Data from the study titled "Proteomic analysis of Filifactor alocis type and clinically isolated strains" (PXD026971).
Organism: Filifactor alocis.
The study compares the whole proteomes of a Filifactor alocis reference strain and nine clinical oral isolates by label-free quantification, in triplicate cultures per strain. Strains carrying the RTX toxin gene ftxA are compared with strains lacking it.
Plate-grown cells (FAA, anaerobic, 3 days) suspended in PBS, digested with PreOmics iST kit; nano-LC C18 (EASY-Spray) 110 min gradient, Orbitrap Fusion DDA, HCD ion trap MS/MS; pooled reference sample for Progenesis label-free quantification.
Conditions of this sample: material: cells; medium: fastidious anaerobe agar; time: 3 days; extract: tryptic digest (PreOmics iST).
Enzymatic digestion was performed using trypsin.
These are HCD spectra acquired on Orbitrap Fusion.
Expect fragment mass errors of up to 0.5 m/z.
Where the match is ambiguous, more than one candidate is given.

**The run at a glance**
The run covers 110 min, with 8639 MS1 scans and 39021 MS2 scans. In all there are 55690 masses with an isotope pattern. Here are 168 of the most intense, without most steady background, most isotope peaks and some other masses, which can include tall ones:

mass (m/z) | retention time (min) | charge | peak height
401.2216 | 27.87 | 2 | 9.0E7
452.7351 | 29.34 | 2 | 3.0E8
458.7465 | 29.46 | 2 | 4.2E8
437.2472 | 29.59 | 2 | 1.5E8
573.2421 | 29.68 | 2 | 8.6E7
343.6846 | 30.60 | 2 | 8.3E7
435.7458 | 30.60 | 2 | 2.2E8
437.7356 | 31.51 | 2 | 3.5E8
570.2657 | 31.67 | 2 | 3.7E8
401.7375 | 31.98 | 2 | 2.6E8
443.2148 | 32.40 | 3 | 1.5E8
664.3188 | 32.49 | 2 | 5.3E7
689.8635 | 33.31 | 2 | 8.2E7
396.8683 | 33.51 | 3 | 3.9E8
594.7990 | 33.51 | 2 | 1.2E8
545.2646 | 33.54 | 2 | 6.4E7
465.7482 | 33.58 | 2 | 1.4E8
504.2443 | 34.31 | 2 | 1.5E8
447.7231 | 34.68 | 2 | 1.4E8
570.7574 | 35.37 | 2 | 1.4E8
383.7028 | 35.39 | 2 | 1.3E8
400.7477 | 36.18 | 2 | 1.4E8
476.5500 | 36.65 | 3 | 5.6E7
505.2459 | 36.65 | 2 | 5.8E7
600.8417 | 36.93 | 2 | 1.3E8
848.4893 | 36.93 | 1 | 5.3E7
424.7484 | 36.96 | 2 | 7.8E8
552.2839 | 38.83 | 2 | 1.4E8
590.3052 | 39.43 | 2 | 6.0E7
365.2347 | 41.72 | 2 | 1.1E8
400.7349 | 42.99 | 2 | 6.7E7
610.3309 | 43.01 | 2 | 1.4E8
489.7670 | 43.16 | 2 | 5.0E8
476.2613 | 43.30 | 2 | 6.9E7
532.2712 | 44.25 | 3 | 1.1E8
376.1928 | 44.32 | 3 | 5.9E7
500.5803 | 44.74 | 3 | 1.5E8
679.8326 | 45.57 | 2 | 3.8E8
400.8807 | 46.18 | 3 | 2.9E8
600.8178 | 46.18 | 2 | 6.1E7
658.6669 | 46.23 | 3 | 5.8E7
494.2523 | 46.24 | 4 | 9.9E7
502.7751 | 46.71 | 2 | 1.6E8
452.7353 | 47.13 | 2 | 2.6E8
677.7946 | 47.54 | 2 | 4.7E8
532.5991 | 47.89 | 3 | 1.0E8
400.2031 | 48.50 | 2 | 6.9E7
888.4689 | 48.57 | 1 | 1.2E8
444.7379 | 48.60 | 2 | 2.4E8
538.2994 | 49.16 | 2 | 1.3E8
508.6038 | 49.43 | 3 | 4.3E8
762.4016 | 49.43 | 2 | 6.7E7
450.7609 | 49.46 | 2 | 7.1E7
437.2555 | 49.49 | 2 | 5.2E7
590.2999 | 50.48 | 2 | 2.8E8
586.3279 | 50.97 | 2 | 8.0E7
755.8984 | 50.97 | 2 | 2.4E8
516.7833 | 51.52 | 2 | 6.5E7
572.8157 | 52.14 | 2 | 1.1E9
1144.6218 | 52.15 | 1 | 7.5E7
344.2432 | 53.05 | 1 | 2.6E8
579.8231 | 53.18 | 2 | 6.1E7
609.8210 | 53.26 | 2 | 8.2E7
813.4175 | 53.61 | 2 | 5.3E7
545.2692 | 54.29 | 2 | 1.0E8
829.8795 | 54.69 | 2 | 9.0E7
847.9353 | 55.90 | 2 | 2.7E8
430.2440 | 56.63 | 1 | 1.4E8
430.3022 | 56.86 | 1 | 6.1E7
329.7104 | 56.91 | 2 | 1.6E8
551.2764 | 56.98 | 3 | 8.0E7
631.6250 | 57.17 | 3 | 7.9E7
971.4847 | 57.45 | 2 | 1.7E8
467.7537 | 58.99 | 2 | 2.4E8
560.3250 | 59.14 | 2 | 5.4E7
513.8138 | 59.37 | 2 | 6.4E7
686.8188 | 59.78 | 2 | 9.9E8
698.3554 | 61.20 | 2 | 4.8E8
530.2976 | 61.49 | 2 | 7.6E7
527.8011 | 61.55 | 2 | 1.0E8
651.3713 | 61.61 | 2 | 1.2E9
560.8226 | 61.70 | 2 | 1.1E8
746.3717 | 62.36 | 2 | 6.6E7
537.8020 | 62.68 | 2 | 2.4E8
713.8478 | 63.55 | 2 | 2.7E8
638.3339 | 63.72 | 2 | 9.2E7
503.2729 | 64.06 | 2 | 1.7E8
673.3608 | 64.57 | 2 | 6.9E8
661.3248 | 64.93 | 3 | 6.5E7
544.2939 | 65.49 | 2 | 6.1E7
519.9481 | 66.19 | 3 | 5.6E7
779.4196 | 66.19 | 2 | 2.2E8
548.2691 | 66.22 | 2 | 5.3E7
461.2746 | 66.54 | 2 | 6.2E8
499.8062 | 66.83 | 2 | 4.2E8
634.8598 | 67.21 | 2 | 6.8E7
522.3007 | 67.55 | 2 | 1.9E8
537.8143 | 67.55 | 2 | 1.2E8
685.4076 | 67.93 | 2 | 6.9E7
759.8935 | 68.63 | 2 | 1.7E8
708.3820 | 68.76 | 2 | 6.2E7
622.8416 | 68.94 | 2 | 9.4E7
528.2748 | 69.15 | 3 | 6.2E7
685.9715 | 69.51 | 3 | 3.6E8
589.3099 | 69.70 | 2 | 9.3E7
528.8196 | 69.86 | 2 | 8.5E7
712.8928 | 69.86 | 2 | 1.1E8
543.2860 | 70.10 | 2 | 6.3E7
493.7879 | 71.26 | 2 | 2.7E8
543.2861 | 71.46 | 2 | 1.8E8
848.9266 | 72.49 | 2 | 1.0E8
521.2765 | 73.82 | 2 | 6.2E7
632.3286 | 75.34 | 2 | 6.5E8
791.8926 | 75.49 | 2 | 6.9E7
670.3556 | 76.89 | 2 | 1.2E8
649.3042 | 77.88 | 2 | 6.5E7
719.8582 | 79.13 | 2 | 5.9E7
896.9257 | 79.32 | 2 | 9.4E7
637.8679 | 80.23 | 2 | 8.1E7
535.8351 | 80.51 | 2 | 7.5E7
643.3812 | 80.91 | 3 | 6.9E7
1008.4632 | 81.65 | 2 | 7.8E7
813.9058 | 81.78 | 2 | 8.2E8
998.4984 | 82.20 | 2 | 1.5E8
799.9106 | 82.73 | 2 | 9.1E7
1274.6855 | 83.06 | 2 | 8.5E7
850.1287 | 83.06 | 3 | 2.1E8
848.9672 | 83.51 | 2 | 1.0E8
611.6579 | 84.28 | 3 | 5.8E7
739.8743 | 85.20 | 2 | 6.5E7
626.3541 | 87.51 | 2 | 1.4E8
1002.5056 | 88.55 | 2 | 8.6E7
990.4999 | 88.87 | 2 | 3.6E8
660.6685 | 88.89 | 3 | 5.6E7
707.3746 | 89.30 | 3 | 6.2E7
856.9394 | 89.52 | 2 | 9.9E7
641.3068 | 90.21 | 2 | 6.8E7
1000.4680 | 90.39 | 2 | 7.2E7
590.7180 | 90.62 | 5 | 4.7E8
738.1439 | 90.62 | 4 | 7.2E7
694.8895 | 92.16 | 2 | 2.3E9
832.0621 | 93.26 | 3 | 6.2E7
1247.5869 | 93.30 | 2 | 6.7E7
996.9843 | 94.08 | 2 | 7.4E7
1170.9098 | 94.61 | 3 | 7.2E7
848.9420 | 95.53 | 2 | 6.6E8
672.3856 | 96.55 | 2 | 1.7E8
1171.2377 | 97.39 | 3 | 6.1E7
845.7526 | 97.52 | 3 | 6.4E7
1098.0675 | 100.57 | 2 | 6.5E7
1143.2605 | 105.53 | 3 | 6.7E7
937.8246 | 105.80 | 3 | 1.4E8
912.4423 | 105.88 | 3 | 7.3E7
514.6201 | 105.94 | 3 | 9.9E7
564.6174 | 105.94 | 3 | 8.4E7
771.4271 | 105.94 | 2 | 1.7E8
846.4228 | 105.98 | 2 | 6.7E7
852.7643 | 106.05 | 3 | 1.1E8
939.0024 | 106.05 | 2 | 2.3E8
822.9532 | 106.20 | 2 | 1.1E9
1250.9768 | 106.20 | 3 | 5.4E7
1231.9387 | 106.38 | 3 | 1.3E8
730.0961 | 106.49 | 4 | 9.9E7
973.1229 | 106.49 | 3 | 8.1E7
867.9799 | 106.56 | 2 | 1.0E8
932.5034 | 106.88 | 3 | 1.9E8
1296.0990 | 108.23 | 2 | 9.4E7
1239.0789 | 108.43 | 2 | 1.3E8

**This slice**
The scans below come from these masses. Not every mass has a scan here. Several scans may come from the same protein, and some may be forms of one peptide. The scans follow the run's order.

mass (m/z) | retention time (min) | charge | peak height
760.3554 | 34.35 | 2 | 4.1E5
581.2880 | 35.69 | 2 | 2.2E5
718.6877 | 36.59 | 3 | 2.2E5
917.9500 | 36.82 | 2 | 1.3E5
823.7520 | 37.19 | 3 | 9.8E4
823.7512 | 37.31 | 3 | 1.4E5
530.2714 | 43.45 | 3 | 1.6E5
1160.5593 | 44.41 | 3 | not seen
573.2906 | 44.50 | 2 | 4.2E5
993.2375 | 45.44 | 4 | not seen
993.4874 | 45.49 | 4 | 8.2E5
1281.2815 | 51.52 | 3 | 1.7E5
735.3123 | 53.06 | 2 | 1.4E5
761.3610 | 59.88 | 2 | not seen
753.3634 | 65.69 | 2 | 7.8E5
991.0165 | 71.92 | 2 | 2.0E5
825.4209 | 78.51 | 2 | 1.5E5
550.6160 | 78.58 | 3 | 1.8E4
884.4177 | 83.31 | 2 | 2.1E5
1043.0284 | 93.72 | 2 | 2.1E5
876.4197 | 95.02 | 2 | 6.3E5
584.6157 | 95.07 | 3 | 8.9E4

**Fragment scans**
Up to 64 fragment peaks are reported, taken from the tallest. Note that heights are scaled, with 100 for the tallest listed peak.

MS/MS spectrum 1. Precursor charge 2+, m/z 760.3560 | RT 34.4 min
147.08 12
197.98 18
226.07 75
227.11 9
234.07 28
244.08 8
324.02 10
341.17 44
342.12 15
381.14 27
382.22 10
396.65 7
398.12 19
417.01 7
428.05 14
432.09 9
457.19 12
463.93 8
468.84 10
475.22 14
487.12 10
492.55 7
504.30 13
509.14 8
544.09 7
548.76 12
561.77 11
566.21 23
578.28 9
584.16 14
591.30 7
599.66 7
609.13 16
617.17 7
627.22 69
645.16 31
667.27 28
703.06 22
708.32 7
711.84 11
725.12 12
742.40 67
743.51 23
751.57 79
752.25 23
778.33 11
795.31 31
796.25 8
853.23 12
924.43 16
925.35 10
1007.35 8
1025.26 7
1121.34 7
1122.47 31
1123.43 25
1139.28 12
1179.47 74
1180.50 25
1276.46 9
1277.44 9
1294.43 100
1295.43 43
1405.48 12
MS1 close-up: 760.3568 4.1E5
Matched peaks:
m/z 147.08: y1 +K
m/z 234.07: y2 +S
m/z 381.14: y3 +F
m/z 509.14: y4 +Q
m/z 566.21: y5 +G
m/z 667.27: y6 +T
m/z 795.31: y7 +Q
m/z 924.43: y8 +E
m/z 1122.47: y10 +PT
m/z 561.77: y10++
m/z 1179.47: y11 +G
m/z 1294.43: y12 +D
m/z 711.84: y13++ +Q
m/z 226.07: b2 +PQ
m/z 341.17: b3 +D
m/z 398.12: b4 +G
m/z 725.12: b7 +PTE
m/z 853.23: b8 +Q
m/z 778.33: y7-NH3
m/z 1007.35: y9-H2O
m/z 504.30: y9-H2O++
m/z 1276.46: y12-H2O
m/z 1405.48: y13-NH3
m/z 324.02: b3-NH3
m/z 578.28: b6-H2O
m/z 708.32: b7-NH3
m/z 1121.34: b11-H2O
m/z 197.98: a2
m/z 751.57: p-H2O++
m/z 796.25: y7 isotope
m/z 925.35: y8 isotope
m/z 1123.43: y10 isotope
m/z 1180.50: y11 isotope
m/z 1277.44: y12-H2O isotope
m/z 1295.43: y12 isotope
Sequence: PQDGPTEQTGQFSK [0.99]
Protein: Copper amine oxidase domain protein (HMPREF0389_01566, D6GTX6)

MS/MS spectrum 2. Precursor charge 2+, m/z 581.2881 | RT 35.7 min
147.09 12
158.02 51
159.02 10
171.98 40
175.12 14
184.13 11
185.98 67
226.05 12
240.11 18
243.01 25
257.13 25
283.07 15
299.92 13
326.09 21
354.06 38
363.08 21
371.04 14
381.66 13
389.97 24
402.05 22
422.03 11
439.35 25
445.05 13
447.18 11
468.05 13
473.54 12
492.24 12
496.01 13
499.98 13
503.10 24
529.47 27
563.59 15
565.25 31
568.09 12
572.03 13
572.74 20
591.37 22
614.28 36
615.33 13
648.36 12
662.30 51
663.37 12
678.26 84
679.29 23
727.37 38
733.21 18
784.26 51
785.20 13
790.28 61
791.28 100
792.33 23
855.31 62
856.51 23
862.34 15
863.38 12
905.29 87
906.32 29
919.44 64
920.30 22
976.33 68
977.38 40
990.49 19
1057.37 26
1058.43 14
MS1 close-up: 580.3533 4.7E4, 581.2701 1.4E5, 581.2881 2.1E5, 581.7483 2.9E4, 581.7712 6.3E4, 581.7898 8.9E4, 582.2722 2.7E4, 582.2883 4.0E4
Matched peaks:
m/z 175.12: y1 +R
m/z 565.25: y4 +M(+15.99)EN
m/z 678.26: y5 +I
m/z 791.28: y6 +I
m/z 862.34: y7 +A
m/z 919.44: y8 +G
m/z 990.49: y9 +A
m/z 171.98: b2 +NG
m/z 243.01: b3 +A
m/z 299.92: b4 +G
m/z 371.04: b5 +A
m/z 158.02: y1-NH3
m/z 226.05: b3-NH3
m/z 283.07: b4-NH3
m/z 354.06: b5-NH3
m/z 855.31: b9-H2O
m/z 679.29: y5 isotope
m/z 792.33: y6 isotope
m/z 920.30: y8 isotope
Sequence: NGAGAIIM(+15.99)ENR [0.99]
Protein: Copper amine oxidase domain protein (HMPREF0389_01566, D6GTX6)

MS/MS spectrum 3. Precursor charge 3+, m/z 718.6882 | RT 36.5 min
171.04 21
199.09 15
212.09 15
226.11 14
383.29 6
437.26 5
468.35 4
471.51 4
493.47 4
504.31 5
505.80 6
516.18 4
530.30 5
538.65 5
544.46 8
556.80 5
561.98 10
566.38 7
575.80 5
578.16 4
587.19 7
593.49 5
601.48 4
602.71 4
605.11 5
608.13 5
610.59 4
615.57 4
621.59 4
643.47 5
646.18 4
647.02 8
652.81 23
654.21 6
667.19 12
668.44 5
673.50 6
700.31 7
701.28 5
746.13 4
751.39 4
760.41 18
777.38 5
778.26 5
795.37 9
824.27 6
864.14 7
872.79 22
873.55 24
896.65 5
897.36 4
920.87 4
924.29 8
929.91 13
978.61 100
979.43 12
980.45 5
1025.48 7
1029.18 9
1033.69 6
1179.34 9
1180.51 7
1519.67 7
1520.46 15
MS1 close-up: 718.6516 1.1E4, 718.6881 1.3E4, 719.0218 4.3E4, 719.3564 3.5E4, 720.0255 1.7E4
Relative to scan 1, this peptide measures about 634.35 Da heavier. The peaks in common include that scan's y5, y6, y7, y8, y10++ and y11. Shifted by that mass, divided by the ion's charge: that scan's y13++ to 1029.18 (y19++ here).
Matched peaks:
m/z 566.38: y5
m/z 667.19: y6 +T
m/z 795.37: y7 +Q
m/z 924.29: y8 +E
m/z 1025.48: y9 +T
m/z 561.98: y10++ +P
m/z 1179.34: y11 +G
m/z 1519.67: y14 +PQD
m/z 760.41: y14++
m/z 872.79: y16++ +PK
m/z 929.91: y17++ +N
m/z 978.61: y18++ +P
m/z 652.81: y18+++
m/z 1029.18: y19++ +T
m/z 199.09: b2 +PT
m/z 777.38: y7-H2O
m/z 778.26: y7-NH3
m/z 171.04: a2
m/z 1180.51: y11 isotope
Sequence: PTPNPKPQDGPTEQTGQFSK [0.99]
Protein: Copper amine oxidase domain protein (HMPREF0389_01566, D6GTX6)

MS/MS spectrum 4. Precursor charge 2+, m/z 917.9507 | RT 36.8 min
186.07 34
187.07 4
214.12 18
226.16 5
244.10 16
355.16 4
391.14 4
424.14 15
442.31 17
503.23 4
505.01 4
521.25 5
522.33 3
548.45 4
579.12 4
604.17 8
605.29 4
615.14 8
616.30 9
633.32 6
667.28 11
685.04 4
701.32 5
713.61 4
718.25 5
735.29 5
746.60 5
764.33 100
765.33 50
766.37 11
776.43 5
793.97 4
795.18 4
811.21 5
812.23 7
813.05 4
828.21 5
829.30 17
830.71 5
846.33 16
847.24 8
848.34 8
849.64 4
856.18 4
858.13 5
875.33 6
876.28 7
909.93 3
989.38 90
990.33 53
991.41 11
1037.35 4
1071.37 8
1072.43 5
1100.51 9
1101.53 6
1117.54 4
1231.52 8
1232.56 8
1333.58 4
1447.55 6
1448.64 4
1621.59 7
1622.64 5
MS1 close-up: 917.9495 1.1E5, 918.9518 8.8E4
Matched peaks:
m/z 244.10: y2 +PK
m/z 442.31: y4 +PT
m/z 667.28: y6 +PQ
m/z 764.33: y7 +P
m/z 989.38: y9 +PQ
m/z 1117.54: y10 +Q
m/z 1231.52: y11 +N
m/z 616.30: y11++
m/z 1447.55: y13 +DT
m/z 1621.59: y15 +SS
m/z 214.12: b2 +NV
m/z 503.23: b5 +SSD
m/z 604.17: b6 +T
m/z 718.25: b7 +N
m/z 846.33: b8 +Q
m/z 1071.37: b10 +PQ
m/z 226.16: y2-H2O
m/z 424.14: y4-H2O
m/z 875.33: y8-NH3
m/z 1100.51: y10-NH3
m/z 701.32: b7-NH3
m/z 828.21: b8-H2O
m/z 829.30: b8-NH3
m/z 186.07: a2
m/z 605.29: b6 isotope
m/z 765.33: y7 isotope
m/z 847.24: b8 isotope
m/z 990.33: y9 isotope
m/z 1072.43: b10 isotope
m/z 1101.53: y10-NH3 isotope
m/z 1232.56: y11 isotope
m/z 1448.64: y13 isotope
m/z 1622.64: y15 isotope
Sequence: NVSSDTNQPQPPQPTPK [0.99]
Protein: Copper amine oxidase domain protein (HMPREF0389_01566, D6GTX6)

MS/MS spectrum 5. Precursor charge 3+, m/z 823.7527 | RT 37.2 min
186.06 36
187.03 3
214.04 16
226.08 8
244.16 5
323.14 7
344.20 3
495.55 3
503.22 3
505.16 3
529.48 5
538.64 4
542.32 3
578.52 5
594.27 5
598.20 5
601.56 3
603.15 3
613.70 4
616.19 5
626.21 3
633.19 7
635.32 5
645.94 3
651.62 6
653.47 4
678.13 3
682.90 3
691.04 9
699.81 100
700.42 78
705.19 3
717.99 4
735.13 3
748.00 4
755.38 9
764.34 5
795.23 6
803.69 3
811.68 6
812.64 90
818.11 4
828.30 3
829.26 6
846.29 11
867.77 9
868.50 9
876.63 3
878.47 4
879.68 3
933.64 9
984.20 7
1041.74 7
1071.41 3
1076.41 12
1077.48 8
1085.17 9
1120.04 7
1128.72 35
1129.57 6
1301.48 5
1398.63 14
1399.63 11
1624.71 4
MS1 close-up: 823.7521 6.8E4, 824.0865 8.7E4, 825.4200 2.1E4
Compared with scan 4, the neutral mass is about 634.35 Da heavier. Shared peaks include scan 4's b2, b5, b8, b10 and y2. Shifted by that mass, divided by the ion's charge: that scan's y4 to 1076.41 (y10 here), y6 to 1301.48 (y12 here), y7 to 1398.63 (y13 here), y11++ to 933.64 (y17++ here).
Matched peaks:
m/z 244.16: y2 +PK
m/z 653.47: y6
m/z 878.47: y8 +PK
m/z 1076.41: y10 +PT
m/z 1301.48: y12 +PQ
m/z 651.62: y12++
m/z 1398.63: y13 +P
m/z 699.81: y13++
m/z 812.64: y15++ +PQ
m/z 876.63: y16++ +Q
m/z 933.64: y17++ +N
m/z 984.20: y18++ +T
m/z 1041.74: y19++ +D
m/z 1085.17: y20++ +S
m/z 1128.72: y21++ +S
m/z 214.04: b2 +NV
m/z 503.22: b5 +SSD
m/z 846.29: b8 +TNQ
m/z 1071.41: b10 +PQ
m/z 633.19: b12++ +PP
m/z 226.08: y2-H2O
m/z 635.32: y6-H2O
m/z 691.04: y13-H2O++
m/z 828.30: b8-H2O
m/z 829.26: b8-NH3
m/z 186.06: a2
m/z 755.38: y14-NH3++ or y14-H2O++
m/z 867.77: y16-H2O++ or y16-NH3++
m/z 1077.48: y10 isotope
m/z 1399.63: y13 isotope
Sequence: NVSSDTNQPQPPQPTPKPTPNPK [0.99]
Protein: Copper amine oxidase domain protein (HMPREF0389_01566, D6GTX6)

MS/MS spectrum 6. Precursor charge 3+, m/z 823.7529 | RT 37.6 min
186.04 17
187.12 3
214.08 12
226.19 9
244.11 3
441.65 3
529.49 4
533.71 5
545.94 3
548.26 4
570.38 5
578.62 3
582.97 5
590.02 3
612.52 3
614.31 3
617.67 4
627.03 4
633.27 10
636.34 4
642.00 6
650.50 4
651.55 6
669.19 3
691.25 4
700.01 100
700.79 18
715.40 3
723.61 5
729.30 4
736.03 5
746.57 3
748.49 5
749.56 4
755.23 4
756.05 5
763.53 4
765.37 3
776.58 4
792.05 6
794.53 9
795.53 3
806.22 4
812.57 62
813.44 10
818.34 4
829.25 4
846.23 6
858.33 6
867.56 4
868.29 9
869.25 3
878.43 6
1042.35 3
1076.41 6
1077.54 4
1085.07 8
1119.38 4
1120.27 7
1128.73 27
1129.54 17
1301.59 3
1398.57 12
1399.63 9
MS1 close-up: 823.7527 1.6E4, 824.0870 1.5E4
Same precursor as scan 5 and at about the same time. The peaks in common include that scan's y8, y12, y12++, y13, y13++, y15++, y20++ and y21++.
Matched peaks:
m/z 244.11: y2 +PK
m/z 878.43: y8
m/z 1301.59: y12
m/z 651.55: y12++
m/z 1398.57: y13 +P
m/z 700.01: y13++
m/z 812.57: y15++ +PQ
m/z 1085.07: y20++
m/z 1128.73: y21++ +S
m/z 214.08: b2 +NV
m/z 846.23: b8
m/z 633.27: b12++
m/z 226.19: y2-H2O
m/z 829.25: b8-NH3
m/z 186.04: a2
m/z 1399.63: y13 isotope
Sequence: NVSSDTNQPQPPQPTPKPTPNPK [0.90]
Protein: Copper amine oxidase domain protein (HMPREF0389_01566, D6GTX6)

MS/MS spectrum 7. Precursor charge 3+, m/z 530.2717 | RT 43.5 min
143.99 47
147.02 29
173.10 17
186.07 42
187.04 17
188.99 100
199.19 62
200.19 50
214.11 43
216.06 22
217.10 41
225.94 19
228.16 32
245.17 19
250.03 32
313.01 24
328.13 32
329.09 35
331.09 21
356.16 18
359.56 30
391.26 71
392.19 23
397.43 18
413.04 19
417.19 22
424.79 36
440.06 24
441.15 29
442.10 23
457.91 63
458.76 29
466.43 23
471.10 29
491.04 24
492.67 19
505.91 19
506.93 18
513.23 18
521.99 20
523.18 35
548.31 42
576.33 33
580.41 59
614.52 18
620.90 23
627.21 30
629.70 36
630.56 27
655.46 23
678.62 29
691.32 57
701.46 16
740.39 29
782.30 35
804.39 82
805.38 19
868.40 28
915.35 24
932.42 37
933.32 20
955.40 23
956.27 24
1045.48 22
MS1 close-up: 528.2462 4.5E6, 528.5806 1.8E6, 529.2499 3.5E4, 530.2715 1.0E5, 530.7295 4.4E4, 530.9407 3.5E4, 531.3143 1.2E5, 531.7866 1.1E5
Matched peaks:
m/z 147.02: y1 +K
m/z 391.26: y3 +PM(+15.99)
m/z 576.33: y5 +GK
m/z 691.32: y6 +D
m/z 804.39: y7 +I
m/z 932.42: y8 +Q
m/z 1045.48: y9 +I
m/z 523.18: y9++
m/z 580.41: y10++ +N
m/z 629.70: y11++ +V
m/z 217.10: b2 +DT
m/z 331.09: b3 +N
m/z 313.01: b3-H2O
m/z 188.99: a2
m/z 392.19: y3 isotope
m/z 805.38: y7 isotope
m/z 933.32: y8 isotope
Sequence: DTNVNIQIDGKPM(+15.99)K [0.98]
Protein: Copper amine oxidase domain protein (HMPREF0389_01566, D6GTX6)

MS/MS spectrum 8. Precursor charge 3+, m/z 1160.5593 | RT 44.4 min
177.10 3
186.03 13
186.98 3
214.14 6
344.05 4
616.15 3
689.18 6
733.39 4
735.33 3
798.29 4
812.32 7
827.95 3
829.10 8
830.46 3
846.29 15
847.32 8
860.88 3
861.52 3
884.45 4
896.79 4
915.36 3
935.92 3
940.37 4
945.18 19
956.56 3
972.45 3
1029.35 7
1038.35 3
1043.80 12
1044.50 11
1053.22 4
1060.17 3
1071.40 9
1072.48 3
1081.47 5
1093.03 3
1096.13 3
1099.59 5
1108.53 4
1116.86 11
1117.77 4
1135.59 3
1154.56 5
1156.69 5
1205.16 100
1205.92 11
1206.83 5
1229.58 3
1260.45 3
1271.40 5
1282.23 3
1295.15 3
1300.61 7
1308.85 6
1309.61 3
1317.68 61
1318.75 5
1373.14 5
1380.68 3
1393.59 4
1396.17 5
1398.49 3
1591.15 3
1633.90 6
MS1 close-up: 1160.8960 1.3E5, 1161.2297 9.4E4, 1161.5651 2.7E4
Against scan 6, the neutral mass is about 1010.42 Da heavier. Recurring here: scan 6's b2 and b8. Shifted by that mass, divided by the ion's charge: that scan's y12++ to 1156.69 (y22++ here), y13++ to 1205.16 (y23++ here), y15++ to 1317.68 (y25++ here), y21++ to 1633.90 (y31++ here).
Matched peaks:
m/z 177.10: y2 +TG
m/z 689.18: y7
m/z 1029.35: y10 +PQD
m/z 945.18: y18++
m/z 1043.80: y20++ +PT
m/z 1156.69: y22++ +PQ
m/z 1205.16: y23++ +P
m/z 1317.68: y25++ +PQ
m/z 1633.90: y31++
m/z 214.14: b2 +NV
m/z 846.29: b8
m/z 1071.40: b10 +PQ
m/z 1393.59: b13 +PPQ
m/z 1396.17: b26++
m/z 935.92: y18-H2O++
m/z 186.03: a2
m/z 1116.86: y32-H2O+++ or y32-NH3+++
m/z 847.32: b8 isotope
m/z 1072.48: b10 isotope
Sequence: NVSSDTNQPQPPQPTPKPTPNPKPQDGPTEQTG [0.90]
Protein: Copper amine oxidase domain protein (HMPREF0389_01566, D6GTX6)

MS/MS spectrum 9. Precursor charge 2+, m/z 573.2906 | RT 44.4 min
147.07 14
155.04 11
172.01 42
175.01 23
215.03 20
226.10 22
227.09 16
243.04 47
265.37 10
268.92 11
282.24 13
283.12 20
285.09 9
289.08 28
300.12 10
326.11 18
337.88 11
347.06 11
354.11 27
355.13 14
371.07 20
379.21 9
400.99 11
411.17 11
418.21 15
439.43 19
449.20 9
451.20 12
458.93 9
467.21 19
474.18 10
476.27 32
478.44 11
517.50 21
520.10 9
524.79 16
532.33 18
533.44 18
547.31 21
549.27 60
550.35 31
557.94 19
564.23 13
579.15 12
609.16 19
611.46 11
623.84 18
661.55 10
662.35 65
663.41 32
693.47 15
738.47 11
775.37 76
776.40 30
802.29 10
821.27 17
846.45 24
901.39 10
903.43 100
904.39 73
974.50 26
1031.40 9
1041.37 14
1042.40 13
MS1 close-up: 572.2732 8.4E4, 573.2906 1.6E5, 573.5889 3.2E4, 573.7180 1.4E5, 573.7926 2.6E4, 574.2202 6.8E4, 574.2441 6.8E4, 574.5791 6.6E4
Against scan 2, this peptide measures about 15.99 Da lighter. The peaks in common include scan 2's b2, b3, b4, b5 and y1. Shifted by that mass: that scan's y4 to 549.27, y5 to 662.35, y6 to 775.37, y7 to 846.45, y8 to 903.43.
Matched peaks:
m/z 175.01: y1 +R
m/z 289.08: y2 +N
m/z 418.21: y3 +E
m/z 549.27: y4 +M
m/z 662.35: y5 +I
m/z 775.37: y6 +I
m/z 846.45: y7 +A
m/z 903.43: y8 +G
m/z 974.50: y9 +A
m/z 1031.40: y10 +G
m/z 172.01: b2 +NG
m/z 243.04: b3 +A
m/z 300.12: b4 +G
m/z 371.07: b5 +A
m/z 155.04: b2-NH3
m/z 226.10: b3-NH3
m/z 283.12: b4-NH3
m/z 354.11: b5-NH3
m/z 467.21: b6-NH3
m/z 215.03: a3
m/z 564.23: p-H2O++
m/z 663.41: y5 isotope
m/z 776.40: y6 isotope
m/z 904.39: y8 isotope
Sequence: NGAGAIIMENR [0.99]
Protein: Copper amine oxidase domain protein (HMPREF0389_01566, D6GTX6)

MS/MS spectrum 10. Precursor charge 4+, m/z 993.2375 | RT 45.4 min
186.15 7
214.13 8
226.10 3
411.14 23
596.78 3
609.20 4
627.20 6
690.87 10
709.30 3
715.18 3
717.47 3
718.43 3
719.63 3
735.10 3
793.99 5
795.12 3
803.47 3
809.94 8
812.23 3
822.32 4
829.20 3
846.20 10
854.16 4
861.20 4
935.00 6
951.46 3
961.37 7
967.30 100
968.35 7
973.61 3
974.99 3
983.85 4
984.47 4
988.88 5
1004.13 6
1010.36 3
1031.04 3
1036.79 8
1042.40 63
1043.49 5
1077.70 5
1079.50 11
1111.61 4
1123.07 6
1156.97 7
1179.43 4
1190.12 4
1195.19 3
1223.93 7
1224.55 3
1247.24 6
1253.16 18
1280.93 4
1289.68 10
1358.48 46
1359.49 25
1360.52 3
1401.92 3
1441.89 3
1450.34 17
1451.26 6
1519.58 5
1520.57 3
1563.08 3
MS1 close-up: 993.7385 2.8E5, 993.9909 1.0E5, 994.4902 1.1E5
Relative to scan 8, the neutral mass is about 490.26 Da heavier. Recurring here: scan 8's b2 and b8. Moved by the same mass, divided by the ion's charge: scan 8's y7 to 1179.43 (y11 here), y10 to 1519.58 (y14 here), y18++ to 1190.12 (y22++ here), y22++ to 1401.92 (y26++ here), y23++ to 1450.34 (y27++ here).
Matched peaks:
m/z 1179.43: y11
m/z 1519.58: y14 +PQD
m/z 1077.70: y20++
m/z 1190.12: y22++ +PK
m/z 1401.92: y26++
m/z 1450.34: y27++ +P
m/z 967.30: y27+++
m/z 1563.08: y29++ +PQ
m/z 1042.40: y29+++
m/z 1253.16: y35+++
m/z 214.13: b2 +NV
m/z 718.43: b7
m/z 846.20: b8 +Q
m/z 186.15: a2
m/z 988.88: p-H2O++++
m/z 1520.57: y14 isotope
Sequence: NVSSDTNQPQPPQPTPKPTPNPKPQDGPTEQTGQFSK [0.90]
Protein: Copper amine oxidase domain protein (HMPREF0389_01566, D6GTX6)

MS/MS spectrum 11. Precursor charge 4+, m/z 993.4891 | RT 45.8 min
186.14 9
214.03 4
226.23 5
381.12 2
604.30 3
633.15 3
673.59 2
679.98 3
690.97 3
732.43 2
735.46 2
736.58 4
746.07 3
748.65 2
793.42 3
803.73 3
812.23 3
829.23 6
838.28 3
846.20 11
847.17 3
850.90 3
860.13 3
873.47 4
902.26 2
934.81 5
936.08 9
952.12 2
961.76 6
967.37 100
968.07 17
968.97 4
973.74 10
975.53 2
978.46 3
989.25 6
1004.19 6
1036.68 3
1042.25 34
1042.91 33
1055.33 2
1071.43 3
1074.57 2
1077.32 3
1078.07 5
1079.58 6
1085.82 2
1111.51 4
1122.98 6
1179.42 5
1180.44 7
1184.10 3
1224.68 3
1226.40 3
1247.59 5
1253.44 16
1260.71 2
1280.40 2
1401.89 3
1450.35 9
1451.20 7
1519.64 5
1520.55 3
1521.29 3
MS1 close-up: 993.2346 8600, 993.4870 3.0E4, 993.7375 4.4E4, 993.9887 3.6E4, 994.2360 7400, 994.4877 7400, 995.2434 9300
Matched peaks:
m/z 381.12: y3 +FSK
m/z 1179.42: y11
m/z 1519.64: y14 +PQD
m/z 978.46: y18++
m/z 1401.89: y26++
m/z 1450.35: y27++ +P
m/z 967.37: y27+++
m/z 1042.25: y29+++ +PQ
m/z 214.03: b2 +NV
m/z 604.30: b6
m/z 846.20: b8 +NQ
m/z 1071.43: b10 +PQ
m/z 829.23: b8-NH3
m/z 186.14: a2
m/z 847.17: b8 isotope
m/z 1520.55: y14 isotope
Sequence: NVSSDTNQPQPPQPTPKPTPNPKPQDGPTEQTGQFSK isolated at M+1 [0.90]
Protein: Copper amine oxidase domain protein (HMPREF0389_01566, D6GTX6)

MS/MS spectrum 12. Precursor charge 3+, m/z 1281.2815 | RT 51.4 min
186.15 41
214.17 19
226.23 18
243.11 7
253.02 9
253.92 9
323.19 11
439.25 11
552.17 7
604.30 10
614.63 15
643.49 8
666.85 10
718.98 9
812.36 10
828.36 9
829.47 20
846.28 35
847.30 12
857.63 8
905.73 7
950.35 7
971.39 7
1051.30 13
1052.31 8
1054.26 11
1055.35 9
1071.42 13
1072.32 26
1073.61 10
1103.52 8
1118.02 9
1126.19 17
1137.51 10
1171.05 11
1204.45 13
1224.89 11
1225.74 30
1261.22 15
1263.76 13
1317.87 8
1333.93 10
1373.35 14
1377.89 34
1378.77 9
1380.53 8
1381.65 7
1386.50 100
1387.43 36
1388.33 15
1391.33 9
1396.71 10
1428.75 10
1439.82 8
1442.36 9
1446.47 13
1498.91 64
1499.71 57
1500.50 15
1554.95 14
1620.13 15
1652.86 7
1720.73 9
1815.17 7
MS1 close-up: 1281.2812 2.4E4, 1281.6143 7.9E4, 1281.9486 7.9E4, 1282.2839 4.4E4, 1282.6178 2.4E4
Against scan 10, this peptide measures about 128.10 Da lighter. The peaks in common include that scan's b2 and b8. Shifted by that mass, divided by the ion's charge: scan 10's y11 to 1051.30 (y10 here), y14 to 1391.33 (y13 here), y22++ to 1126.19 (y21++ here), y27++ to 1386.50 (y26++ here), y29++ to 1498.91 (y28++ here).
Matched peaks:
m/z 253.02: y2 +FS
m/z 1051.30: y10
m/z 1391.33: y13 +PQD
m/z 718.98: y20+++
m/z 1126.19: y21++ +P
m/z 1224.89: y23++ +PT
m/z 1386.50: y26++ +PPQ
m/z 1498.91: y28++ +PQ
m/z 1620.13: y30++ +NQ
m/z 1815.17: y34++
m/z 214.17: b2 +NV
m/z 604.30: b6
m/z 846.28: b8 +NQ
m/z 1071.42: b10 +PQ
m/z 950.35: b27+++
m/z 828.36: b8-H2O
m/z 1054.26: b10-NH3
m/z 186.15: a2
m/z 847.30: b8 isotope
m/z 1052.31: y10 isotope
Sequence: NVSSDTNQPQPPQPTPKPTPNPKPQDGPTEQTGQFS [0.90]
Protein: Copper amine oxidase domain protein (HMPREF0389_01566, D6GTX6)

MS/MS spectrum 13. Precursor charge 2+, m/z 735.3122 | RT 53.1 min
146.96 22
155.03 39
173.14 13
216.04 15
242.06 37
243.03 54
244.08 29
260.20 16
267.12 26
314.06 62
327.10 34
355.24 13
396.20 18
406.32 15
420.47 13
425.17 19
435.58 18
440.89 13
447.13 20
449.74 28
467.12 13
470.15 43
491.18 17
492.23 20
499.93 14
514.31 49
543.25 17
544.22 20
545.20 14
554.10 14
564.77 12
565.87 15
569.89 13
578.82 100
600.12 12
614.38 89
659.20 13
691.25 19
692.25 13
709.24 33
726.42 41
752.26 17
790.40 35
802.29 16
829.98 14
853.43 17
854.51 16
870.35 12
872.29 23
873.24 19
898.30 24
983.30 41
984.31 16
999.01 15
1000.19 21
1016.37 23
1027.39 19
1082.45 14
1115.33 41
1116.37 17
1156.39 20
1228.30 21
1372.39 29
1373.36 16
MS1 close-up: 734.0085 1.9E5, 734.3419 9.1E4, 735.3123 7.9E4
Matched peaks: no ion series assigned
Sequence: no peptide assigned

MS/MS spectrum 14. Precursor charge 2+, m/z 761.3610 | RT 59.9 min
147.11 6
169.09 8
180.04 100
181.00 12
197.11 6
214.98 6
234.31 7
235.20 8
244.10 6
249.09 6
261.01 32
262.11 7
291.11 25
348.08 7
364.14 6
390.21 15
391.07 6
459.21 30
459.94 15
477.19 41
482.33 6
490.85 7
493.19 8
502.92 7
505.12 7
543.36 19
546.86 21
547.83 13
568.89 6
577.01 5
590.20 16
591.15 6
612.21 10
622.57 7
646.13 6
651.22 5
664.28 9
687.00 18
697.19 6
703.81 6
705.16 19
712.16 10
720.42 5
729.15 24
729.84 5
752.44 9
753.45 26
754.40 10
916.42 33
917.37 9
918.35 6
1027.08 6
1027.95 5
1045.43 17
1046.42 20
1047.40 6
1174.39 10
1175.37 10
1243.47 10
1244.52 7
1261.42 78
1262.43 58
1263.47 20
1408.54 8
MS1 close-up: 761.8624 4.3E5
Matched peaks:
m/z 147.11: y1 +K
m/z 291.11: y3 +GS
m/z 390.21: y4 +V
m/z 590.20: y6 +LS
m/z 753.45: y7 +Y
m/z 916.42: y8 +Y
m/z 1174.39: y10 +EE
m/z 1261.42: y11 +S
m/z 1408.54: y12 +M(+15.99)
m/z 261.01: b2 +IM(+15.99)
m/z 348.08: b3 +S
m/z 1243.47: y11-H2O
m/z 477.19: y5 or b4
m/z 1045.43: y9 or b8
m/z 752.44: p-H2O++
m/z 591.15: y6 isotope
m/z 754.40: y7 isotope
m/z 917.37: y8 isotope
m/z 1175.37: y10 isotope
m/z 1262.43: y11 isotope
Sequence: IM(+15.99)SEEYYLSVGSK [0.99]
Protein: Copper amine oxidase domain protein (HMPREF0389_01566, D6GTX6)

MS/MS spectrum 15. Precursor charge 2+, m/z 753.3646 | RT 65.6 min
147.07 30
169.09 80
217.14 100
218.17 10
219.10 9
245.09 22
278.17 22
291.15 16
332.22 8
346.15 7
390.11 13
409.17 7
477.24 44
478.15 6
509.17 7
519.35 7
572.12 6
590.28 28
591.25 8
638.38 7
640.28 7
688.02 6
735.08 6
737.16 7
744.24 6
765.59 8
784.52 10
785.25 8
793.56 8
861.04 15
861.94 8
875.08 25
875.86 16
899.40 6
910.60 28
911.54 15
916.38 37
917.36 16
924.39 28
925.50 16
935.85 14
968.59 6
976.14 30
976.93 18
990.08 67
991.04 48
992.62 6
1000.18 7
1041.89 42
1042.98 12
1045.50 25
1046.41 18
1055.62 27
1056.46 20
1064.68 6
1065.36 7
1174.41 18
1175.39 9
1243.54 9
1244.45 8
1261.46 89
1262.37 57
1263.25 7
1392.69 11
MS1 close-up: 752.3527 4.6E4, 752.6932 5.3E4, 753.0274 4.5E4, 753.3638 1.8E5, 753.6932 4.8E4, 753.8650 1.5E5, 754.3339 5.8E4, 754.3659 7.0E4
Relative to scan 14, this peptide measures about 15.99 Da lighter. Recurring here: that scan's y1, y3, y4, y10 and y11. Moved by the same mass: scan 14's b2 to 245.09, b3 to 332.22, y12 to 1392.69.
Matched peaks:
m/z 147.07: y1 +K
m/z 291.15: y3 +GS
m/z 390.11: y4 +V
m/z 477.24: y5 +S
m/z 1045.50: y9
m/z 1174.41: y10 +E
m/z 1261.46: y11 +S
m/z 1392.69: y12 +M
m/z 245.09: b2 +IM
m/z 332.22: b3 +S
m/z 899.40: y8-NH3
m/z 1243.54: y11-H2O
m/z 688.02: y12-H2O++
m/z 572.12: b5-H2O
m/z 217.14: a2
m/z 590.28: y6 or b5
m/z 916.38: y8 or b7
m/z 744.24: p-H2O++
m/z 478.15: y5 isotope
m/z 1046.41: y9 isotope
m/z 1175.39: y10 isotope
m/z 1262.37: y11 isotope
Sequence: IMSEEYYLSVGSK [0.99]
Protein: Copper amine oxidase domain protein (HMPREF0389_01566, D6GTX6)

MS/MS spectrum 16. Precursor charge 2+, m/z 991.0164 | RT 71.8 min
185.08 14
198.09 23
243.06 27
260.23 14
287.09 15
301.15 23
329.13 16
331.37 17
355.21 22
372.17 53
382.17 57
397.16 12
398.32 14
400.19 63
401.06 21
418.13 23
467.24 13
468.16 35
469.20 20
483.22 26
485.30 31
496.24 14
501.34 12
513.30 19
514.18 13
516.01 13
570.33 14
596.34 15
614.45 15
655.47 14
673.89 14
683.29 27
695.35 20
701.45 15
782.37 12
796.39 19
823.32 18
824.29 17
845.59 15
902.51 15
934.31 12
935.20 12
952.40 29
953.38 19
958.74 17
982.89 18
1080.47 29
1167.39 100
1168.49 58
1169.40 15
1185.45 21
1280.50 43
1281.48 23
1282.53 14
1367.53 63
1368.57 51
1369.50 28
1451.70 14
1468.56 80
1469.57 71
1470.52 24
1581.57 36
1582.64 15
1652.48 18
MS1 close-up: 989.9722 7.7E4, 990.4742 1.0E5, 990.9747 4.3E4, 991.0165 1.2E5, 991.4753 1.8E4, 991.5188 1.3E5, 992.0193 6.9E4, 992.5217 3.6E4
Matched peaks:
m/z 418.13: y4
m/z 695.35: y6 +YN
m/z 823.32: y7 +Q
m/z 952.40: y8 +E
m/z 1080.47: y9 +Q
m/z 1167.39: y10 +S
m/z 1280.50: y11 +I
m/z 1367.53: y12 +S
m/z 1468.56: y13 +T
m/z 1581.57: y14 +I
m/z 329.13: b4
m/z 400.19: b5 +A
m/z 513.30: b6 +I
m/z 243.06: y2-NH3
m/z 934.31: y8-H2O
m/z 198.09: b3-H2O
m/z 382.17: b5-H2O
m/z 596.34: b7-H2O
m/z 683.29: b8-H2O
m/z 796.39: b9-H2O
m/z 301.15: a4
m/z 372.17: a5
m/z 401.06: b5 isotope
m/z 953.38: y8 isotope
m/z 1168.49: y10 isotope
m/z 1281.48: y11 isotope
m/z 1368.57: y12 isotope
m/z 1469.57: y13 isotope
m/z 1582.64: y14 isotope
Sequence: GSALAITSISQEQYNSALK [0.99]
Protein: Copper amine oxidase domain protein (HMPREF0389_01566, D6GTX6)

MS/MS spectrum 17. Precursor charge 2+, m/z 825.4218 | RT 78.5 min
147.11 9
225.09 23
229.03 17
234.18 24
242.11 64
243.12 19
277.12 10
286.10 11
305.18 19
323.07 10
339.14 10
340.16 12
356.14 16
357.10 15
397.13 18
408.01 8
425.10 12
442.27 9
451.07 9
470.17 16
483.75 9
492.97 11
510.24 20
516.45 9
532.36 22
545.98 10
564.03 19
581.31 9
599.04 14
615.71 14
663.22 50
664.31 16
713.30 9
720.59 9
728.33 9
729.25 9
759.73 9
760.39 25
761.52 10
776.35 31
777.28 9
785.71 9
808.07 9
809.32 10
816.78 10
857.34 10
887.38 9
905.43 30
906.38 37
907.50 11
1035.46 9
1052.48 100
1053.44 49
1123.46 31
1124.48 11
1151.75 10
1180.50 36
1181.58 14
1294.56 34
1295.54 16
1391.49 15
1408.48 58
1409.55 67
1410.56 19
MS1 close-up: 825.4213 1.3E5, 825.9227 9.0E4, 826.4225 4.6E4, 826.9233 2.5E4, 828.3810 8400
Matched peaks:
m/z 147.11: y1 +K
m/z 234.18: y2 +S
m/z 305.18: y3 +A
m/z 532.36: y5 +NL
m/z 663.22: y6 +M
m/z 776.35: y7 +I
m/z 905.43: y8 +E
m/z 1052.48: y9 +F
m/z 1123.46: y10 +A
m/z 1180.50: y11 +G
m/z 1294.56: y12 +N
m/z 1408.48: y13 +N
m/z 242.11: b2 +LQ
m/z 356.14: b3 +N
m/z 470.17: b4 +N
m/z 887.38: y8-H2O
m/z 1035.46: y9-NH3
m/z 225.09: b2-NH3
m/z 339.14: b3-NH3
m/z 510.24: b5-NH3
m/z 728.33: b7-NH3
m/z 857.34: b8-NH3
m/z 442.27: a4
m/z 664.31: y6 isotope
m/z 777.28: y7 isotope
m/z 1053.44: y9 isotope
m/z 1124.48: y10 isotope
m/z 1181.58: y11 isotope
m/z 1295.54: y12 isotope
Sequence: LQNNGAFEIMNLASK [0.99]
Protein: Copper amine oxidase domain protein (HMPREF0389_01566, D6GTX6)

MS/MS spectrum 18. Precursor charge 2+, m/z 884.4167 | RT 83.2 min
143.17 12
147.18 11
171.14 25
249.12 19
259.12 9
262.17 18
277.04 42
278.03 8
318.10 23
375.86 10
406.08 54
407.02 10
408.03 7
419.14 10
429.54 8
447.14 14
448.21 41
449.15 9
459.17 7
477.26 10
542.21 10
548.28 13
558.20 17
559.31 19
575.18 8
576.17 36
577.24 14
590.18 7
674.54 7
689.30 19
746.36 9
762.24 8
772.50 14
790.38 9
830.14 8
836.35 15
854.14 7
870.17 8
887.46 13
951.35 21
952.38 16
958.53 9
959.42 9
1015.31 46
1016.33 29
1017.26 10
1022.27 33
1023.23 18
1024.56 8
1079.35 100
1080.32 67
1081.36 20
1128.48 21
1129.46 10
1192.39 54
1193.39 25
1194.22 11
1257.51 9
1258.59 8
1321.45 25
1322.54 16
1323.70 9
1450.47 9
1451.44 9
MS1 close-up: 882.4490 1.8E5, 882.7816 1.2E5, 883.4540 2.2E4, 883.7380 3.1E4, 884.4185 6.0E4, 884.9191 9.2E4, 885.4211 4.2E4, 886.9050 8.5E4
Matched peaks:
m/z 262.17: y2 +DK
m/z 448.21: y3 +W
m/z 836.35: y6 +M(+15.99)IQ
m/z 951.35: y7 +D
m/z 1022.27: y8 +A
m/z 1079.35: y9 +G
m/z 1192.39: y10 +L
m/z 1321.45: y11 +E
m/z 1450.47: y12 +E
m/z 171.14: b2 +AV
m/z 318.10: b3 +F
m/z 447.14: b4 +E
m/z 746.36: b7 +ELG
m/z 790.38: y13-H2O++
m/z 143.17: a2
m/z 419.14: a4
m/z 548.28: a5
m/z 558.20: b5-H2O or y4-H2O
m/z 576.17: y4 or b5
m/z 689.30: y5 or b6
m/z 449.15: y3 isotope
m/z 952.38: y7 isotope
m/z 1023.23: y8 isotope
m/z 1080.32: y9 isotope
m/z 1193.39: y10 isotope
m/z 1322.54: y11 isotope
m/z 1451.44: y12 isotope
Sequence: AVFEELGADM(+15.99)IQWDK [0.99]
Protein: Copper amine oxidase domain protein (HMPREF0389_01566, D6GTX6)

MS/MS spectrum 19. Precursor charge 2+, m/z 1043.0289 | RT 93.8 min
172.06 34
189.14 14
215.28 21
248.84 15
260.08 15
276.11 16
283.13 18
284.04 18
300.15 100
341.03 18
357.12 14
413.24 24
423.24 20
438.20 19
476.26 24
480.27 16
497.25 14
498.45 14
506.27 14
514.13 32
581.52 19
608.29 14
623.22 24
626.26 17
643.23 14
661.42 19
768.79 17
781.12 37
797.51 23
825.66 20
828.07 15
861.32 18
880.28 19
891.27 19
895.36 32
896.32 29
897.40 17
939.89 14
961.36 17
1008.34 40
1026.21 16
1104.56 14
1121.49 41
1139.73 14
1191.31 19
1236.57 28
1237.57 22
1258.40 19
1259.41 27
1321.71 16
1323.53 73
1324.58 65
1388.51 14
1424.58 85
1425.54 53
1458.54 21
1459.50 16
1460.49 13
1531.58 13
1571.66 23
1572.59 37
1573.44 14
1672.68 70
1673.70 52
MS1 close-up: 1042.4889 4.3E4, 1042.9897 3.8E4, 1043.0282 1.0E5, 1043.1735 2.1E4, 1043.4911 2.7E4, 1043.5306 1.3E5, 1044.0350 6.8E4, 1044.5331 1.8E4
Matched peaks:
m/z 276.11: y2 +EK
m/z 476.26: y4 +SI
m/z 623.22: y5 +F
m/z 781.12: y7 +GT
m/z 895.36: y8 +N
m/z 1008.34: y9 +L
m/z 1121.49: y10 +I
m/z 1236.57: y11 +D
m/z 1323.53: y12 +S
m/z 1424.58: y13 +T
m/z 1571.66: y14 +F
m/z 1672.68: y15 +T
m/z 172.06: b2 +GN
m/z 300.15: b3 +Q
m/z 413.24: b4 +I
m/z 514.13: b5 +T
m/z 1104.56: y10-NH3
m/z 497.25: b5-NH3
m/z 643.23: b6-H2O
m/z 1237.57: y11 isotope
m/z 1324.58: y12 isotope
m/z 1425.54: y13 isotope
m/z 1673.70: y15 isotope
Sequence: GNQITFTSDILNGTFSIEK [0.99]
Protein: Copper amine oxidase domain protein (HMPREF0389_01566, D6GTX6)

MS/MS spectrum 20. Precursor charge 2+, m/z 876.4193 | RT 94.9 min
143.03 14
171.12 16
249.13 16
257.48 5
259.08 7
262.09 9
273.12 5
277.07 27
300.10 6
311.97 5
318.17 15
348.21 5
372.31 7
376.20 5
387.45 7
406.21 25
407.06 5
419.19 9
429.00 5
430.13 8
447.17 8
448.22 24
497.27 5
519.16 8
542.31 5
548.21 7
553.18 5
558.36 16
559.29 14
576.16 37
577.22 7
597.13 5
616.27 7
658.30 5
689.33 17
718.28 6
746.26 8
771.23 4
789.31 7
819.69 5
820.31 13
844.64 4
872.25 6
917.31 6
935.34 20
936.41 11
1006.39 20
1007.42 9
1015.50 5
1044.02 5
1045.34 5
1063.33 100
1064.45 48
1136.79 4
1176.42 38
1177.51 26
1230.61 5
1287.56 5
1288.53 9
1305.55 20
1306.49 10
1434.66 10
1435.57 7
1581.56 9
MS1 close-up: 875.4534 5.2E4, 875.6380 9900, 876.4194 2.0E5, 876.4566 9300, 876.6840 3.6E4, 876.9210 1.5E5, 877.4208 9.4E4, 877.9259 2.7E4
Compared with scan 18, this peptide measures about 15.99 Da lighter. Shared peaks include scan 18's b2, b3, b4, b7, y2 and y3. Shifted by that mass: that scan's y6 to 820.31, y7 to 935.34, y8 to 1006.39, y9 to 1063.33, y10 to 1176.42.
Matched peaks:
m/z 262.09: y2 +DK
m/z 448.22: y3 +W
m/z 820.31: y6 +MIQ
m/z 935.34: y7 +D
m/z 1006.39: y8 +A
m/z 1063.33: y9 +G
m/z 1176.42: y10 +L
m/z 1305.55: y11 +E
m/z 1434.66: y12 +E
m/z 1581.56: y13 +F
m/z 171.12: b2 +AV
m/z 318.17: b3 +F
m/z 447.17: b4 +E
m/z 746.26: b7 +ELG
m/z 917.31: y7-H2O
m/z 1288.53: y11-NH3
m/z 300.10: b3-H2O
m/z 429.00: b4-H2O
m/z 143.03: a2
m/z 419.19: a4
m/z 548.21: a5
m/z 789.31: a8
m/z 430.13: y3-H2O or b4-NH3
m/z 558.36: b5-H2O or y4-H2O
m/z 576.16: y4 or b5
m/z 689.33: y5 or b6
m/z 936.41: y7 isotope
m/z 1007.42: y8 isotope
m/z 1064.45: y9 isotope
m/z 1177.51: y10 isotope
m/z 1306.49: y11 isotope
m/z 1435.57: y12 isotope
Sequence: AVFEELGADMIQWDK [0.99]
Protein: Copper amine oxidase domain protein (HMPREF0389_01566, D6GTX6)

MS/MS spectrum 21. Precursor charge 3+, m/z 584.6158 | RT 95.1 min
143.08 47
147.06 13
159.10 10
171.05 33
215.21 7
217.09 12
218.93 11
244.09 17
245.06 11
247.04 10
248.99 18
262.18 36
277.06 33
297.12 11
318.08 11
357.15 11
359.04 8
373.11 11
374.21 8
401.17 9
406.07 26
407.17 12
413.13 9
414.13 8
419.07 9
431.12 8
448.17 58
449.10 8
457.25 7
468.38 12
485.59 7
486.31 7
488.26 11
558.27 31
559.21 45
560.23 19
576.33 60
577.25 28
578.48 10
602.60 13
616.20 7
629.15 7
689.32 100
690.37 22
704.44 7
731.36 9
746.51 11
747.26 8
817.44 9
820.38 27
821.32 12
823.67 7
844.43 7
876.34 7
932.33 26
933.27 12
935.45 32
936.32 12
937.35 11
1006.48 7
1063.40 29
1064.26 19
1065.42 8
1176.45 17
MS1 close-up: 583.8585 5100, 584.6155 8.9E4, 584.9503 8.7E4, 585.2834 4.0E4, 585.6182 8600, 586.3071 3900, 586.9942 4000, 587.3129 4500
Same neutral mass as scan 20, at another charge and at about the same time. Shared peaks include scan 20's b2, b3, y2, y3, y6, y7 and y8.
Matched peaks:
m/z 147.06: y1 +K
m/z 262.18: y2 +D
m/z 448.17: y3 +W
m/z 576.33: y4 +Q
m/z 820.38: y6 +MI
m/z 935.45: y7 +D
m/z 468.38: y7++
m/z 1006.48: y8 +A
m/z 171.05: b2 +AV
m/z 318.08: b3 +F
m/z 817.44: b8
m/z 932.33: b9 +D
m/z 244.09: y2-H2O
m/z 431.12: y3-NH3
m/z 143.08: a2
m/z 558.27: b5-H2O or y4-H2O
m/z 689.32: y5 or b6
m/z 1063.40: y9 or b10
m/z 1176.45: y10 or b11
m/z 159.10: imm(W)
m/z 449.10: y3 isotope
m/z 577.25: y4 isotope
m/z 821.32: y6 isotope
m/z 933.27: b9 isotope
m/z 936.32: y7 isotope
Sequence: AVFEELGADMIQWDK [0.99]
Protein: Copper amine oxidase domain protein (HMPREF0389_01566, D6GTX6)

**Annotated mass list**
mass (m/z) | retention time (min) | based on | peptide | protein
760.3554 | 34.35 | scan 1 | PQDGPTEQTGQFSK | Copper amine oxidase domain protein (D6GTX6)
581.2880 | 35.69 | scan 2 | NGAGAIIM(+15.99)ENR | Copper amine oxidase domain protein (D6GTX6)
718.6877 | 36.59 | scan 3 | PTPNPKPQDGPTEQTGQFSK | Copper amine oxidase domain protein (D6GTX6)
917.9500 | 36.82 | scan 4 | NVSSDTNQPQPPQPTPK | Copper amine oxidase domain protein (D6GTX6)
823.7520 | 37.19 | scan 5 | NVSSDTNQPQPPQPTPKPTPNPK | Copper amine oxidase domain protein (D6GTX6)
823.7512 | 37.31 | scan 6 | NVSSDTNQPQPPQPTPKPTPNPK | Copper amine oxidase domain protein (D6GTX6)
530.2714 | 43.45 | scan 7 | DTNVNIQIDGKPM(+15.99)K | Copper amine oxidase domain protein (D6GTX6)
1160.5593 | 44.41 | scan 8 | NVSSDTNQPQPPQPTPKPTPNPKPQDGPTEQTG | Copper amine oxidase domain protein (D6GTX6)
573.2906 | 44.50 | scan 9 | NGAGAIIMENR | Copper amine oxidase domain protein (D6GTX6)
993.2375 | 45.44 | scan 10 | NVSSDTNQPQPPQPTPKPTPNPKPQDGPTEQTGQFSK | Copper amine oxidase domain protein (D6GTX6)
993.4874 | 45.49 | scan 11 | NVSSDTNQPQPPQPTPKPTPNPKPQDGPTEQTGQFSK isolated at M+1 | Copper amine oxidase domain protein (D6GTX6)
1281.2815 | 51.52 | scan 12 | NVSSDTNQPQPPQPTPKPTPNPKPQDGPTEQTGQFS | Copper amine oxidase domain protein (D6GTX6)
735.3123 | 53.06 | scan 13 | unassigned | -
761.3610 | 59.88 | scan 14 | IM(+15.99)SEEYYLSVGSK | Copper amine oxidase domain protein (D6GTX6)
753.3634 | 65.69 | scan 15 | IMSEEYYLSVGSK | Copper amine oxidase domain protein (D6GTX6)
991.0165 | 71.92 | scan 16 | GSALAITSISQEQYNSALK | Copper amine oxidase domain protein (D6GTX6)
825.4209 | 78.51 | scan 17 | LQNNGAFEIMNLASK | Copper amine oxidase domain protein (D6GTX6)
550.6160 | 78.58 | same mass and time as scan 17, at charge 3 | LQNNGAFEIMNLASK | Copper amine oxidase domain protein (D6GTX6)
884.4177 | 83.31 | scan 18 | AVFEELGADM(+15.99)IQWDK | Copper amine oxidase domain protein (D6GTX6)
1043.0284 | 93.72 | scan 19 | GNQITFTSDILNGTFSIEK | Copper amine oxidase domain protein (D6GTX6)
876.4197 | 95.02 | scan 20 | AVFEELGADMIQWDK | Copper amine oxidase domain protein (D6GTX6)
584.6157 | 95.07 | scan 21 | AVFEELGADMIQWDK | Copper amine oxidase domain protein (D6GTX6)

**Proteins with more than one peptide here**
- Scans 1, 2, 3, 4, 5, 6, 7, 8, 9, 10, 11, 12, 14, 15, 16, 17, 18, 19, 20 and 21: 14 peptides of Copper amine oxidase domain protein (HMPREF0389_01566, D6GTX6). These scans cover residues 22-46, 53-67, 136-148, 155-191, 211-225, 236-254 and 269-287 of its 287 residues.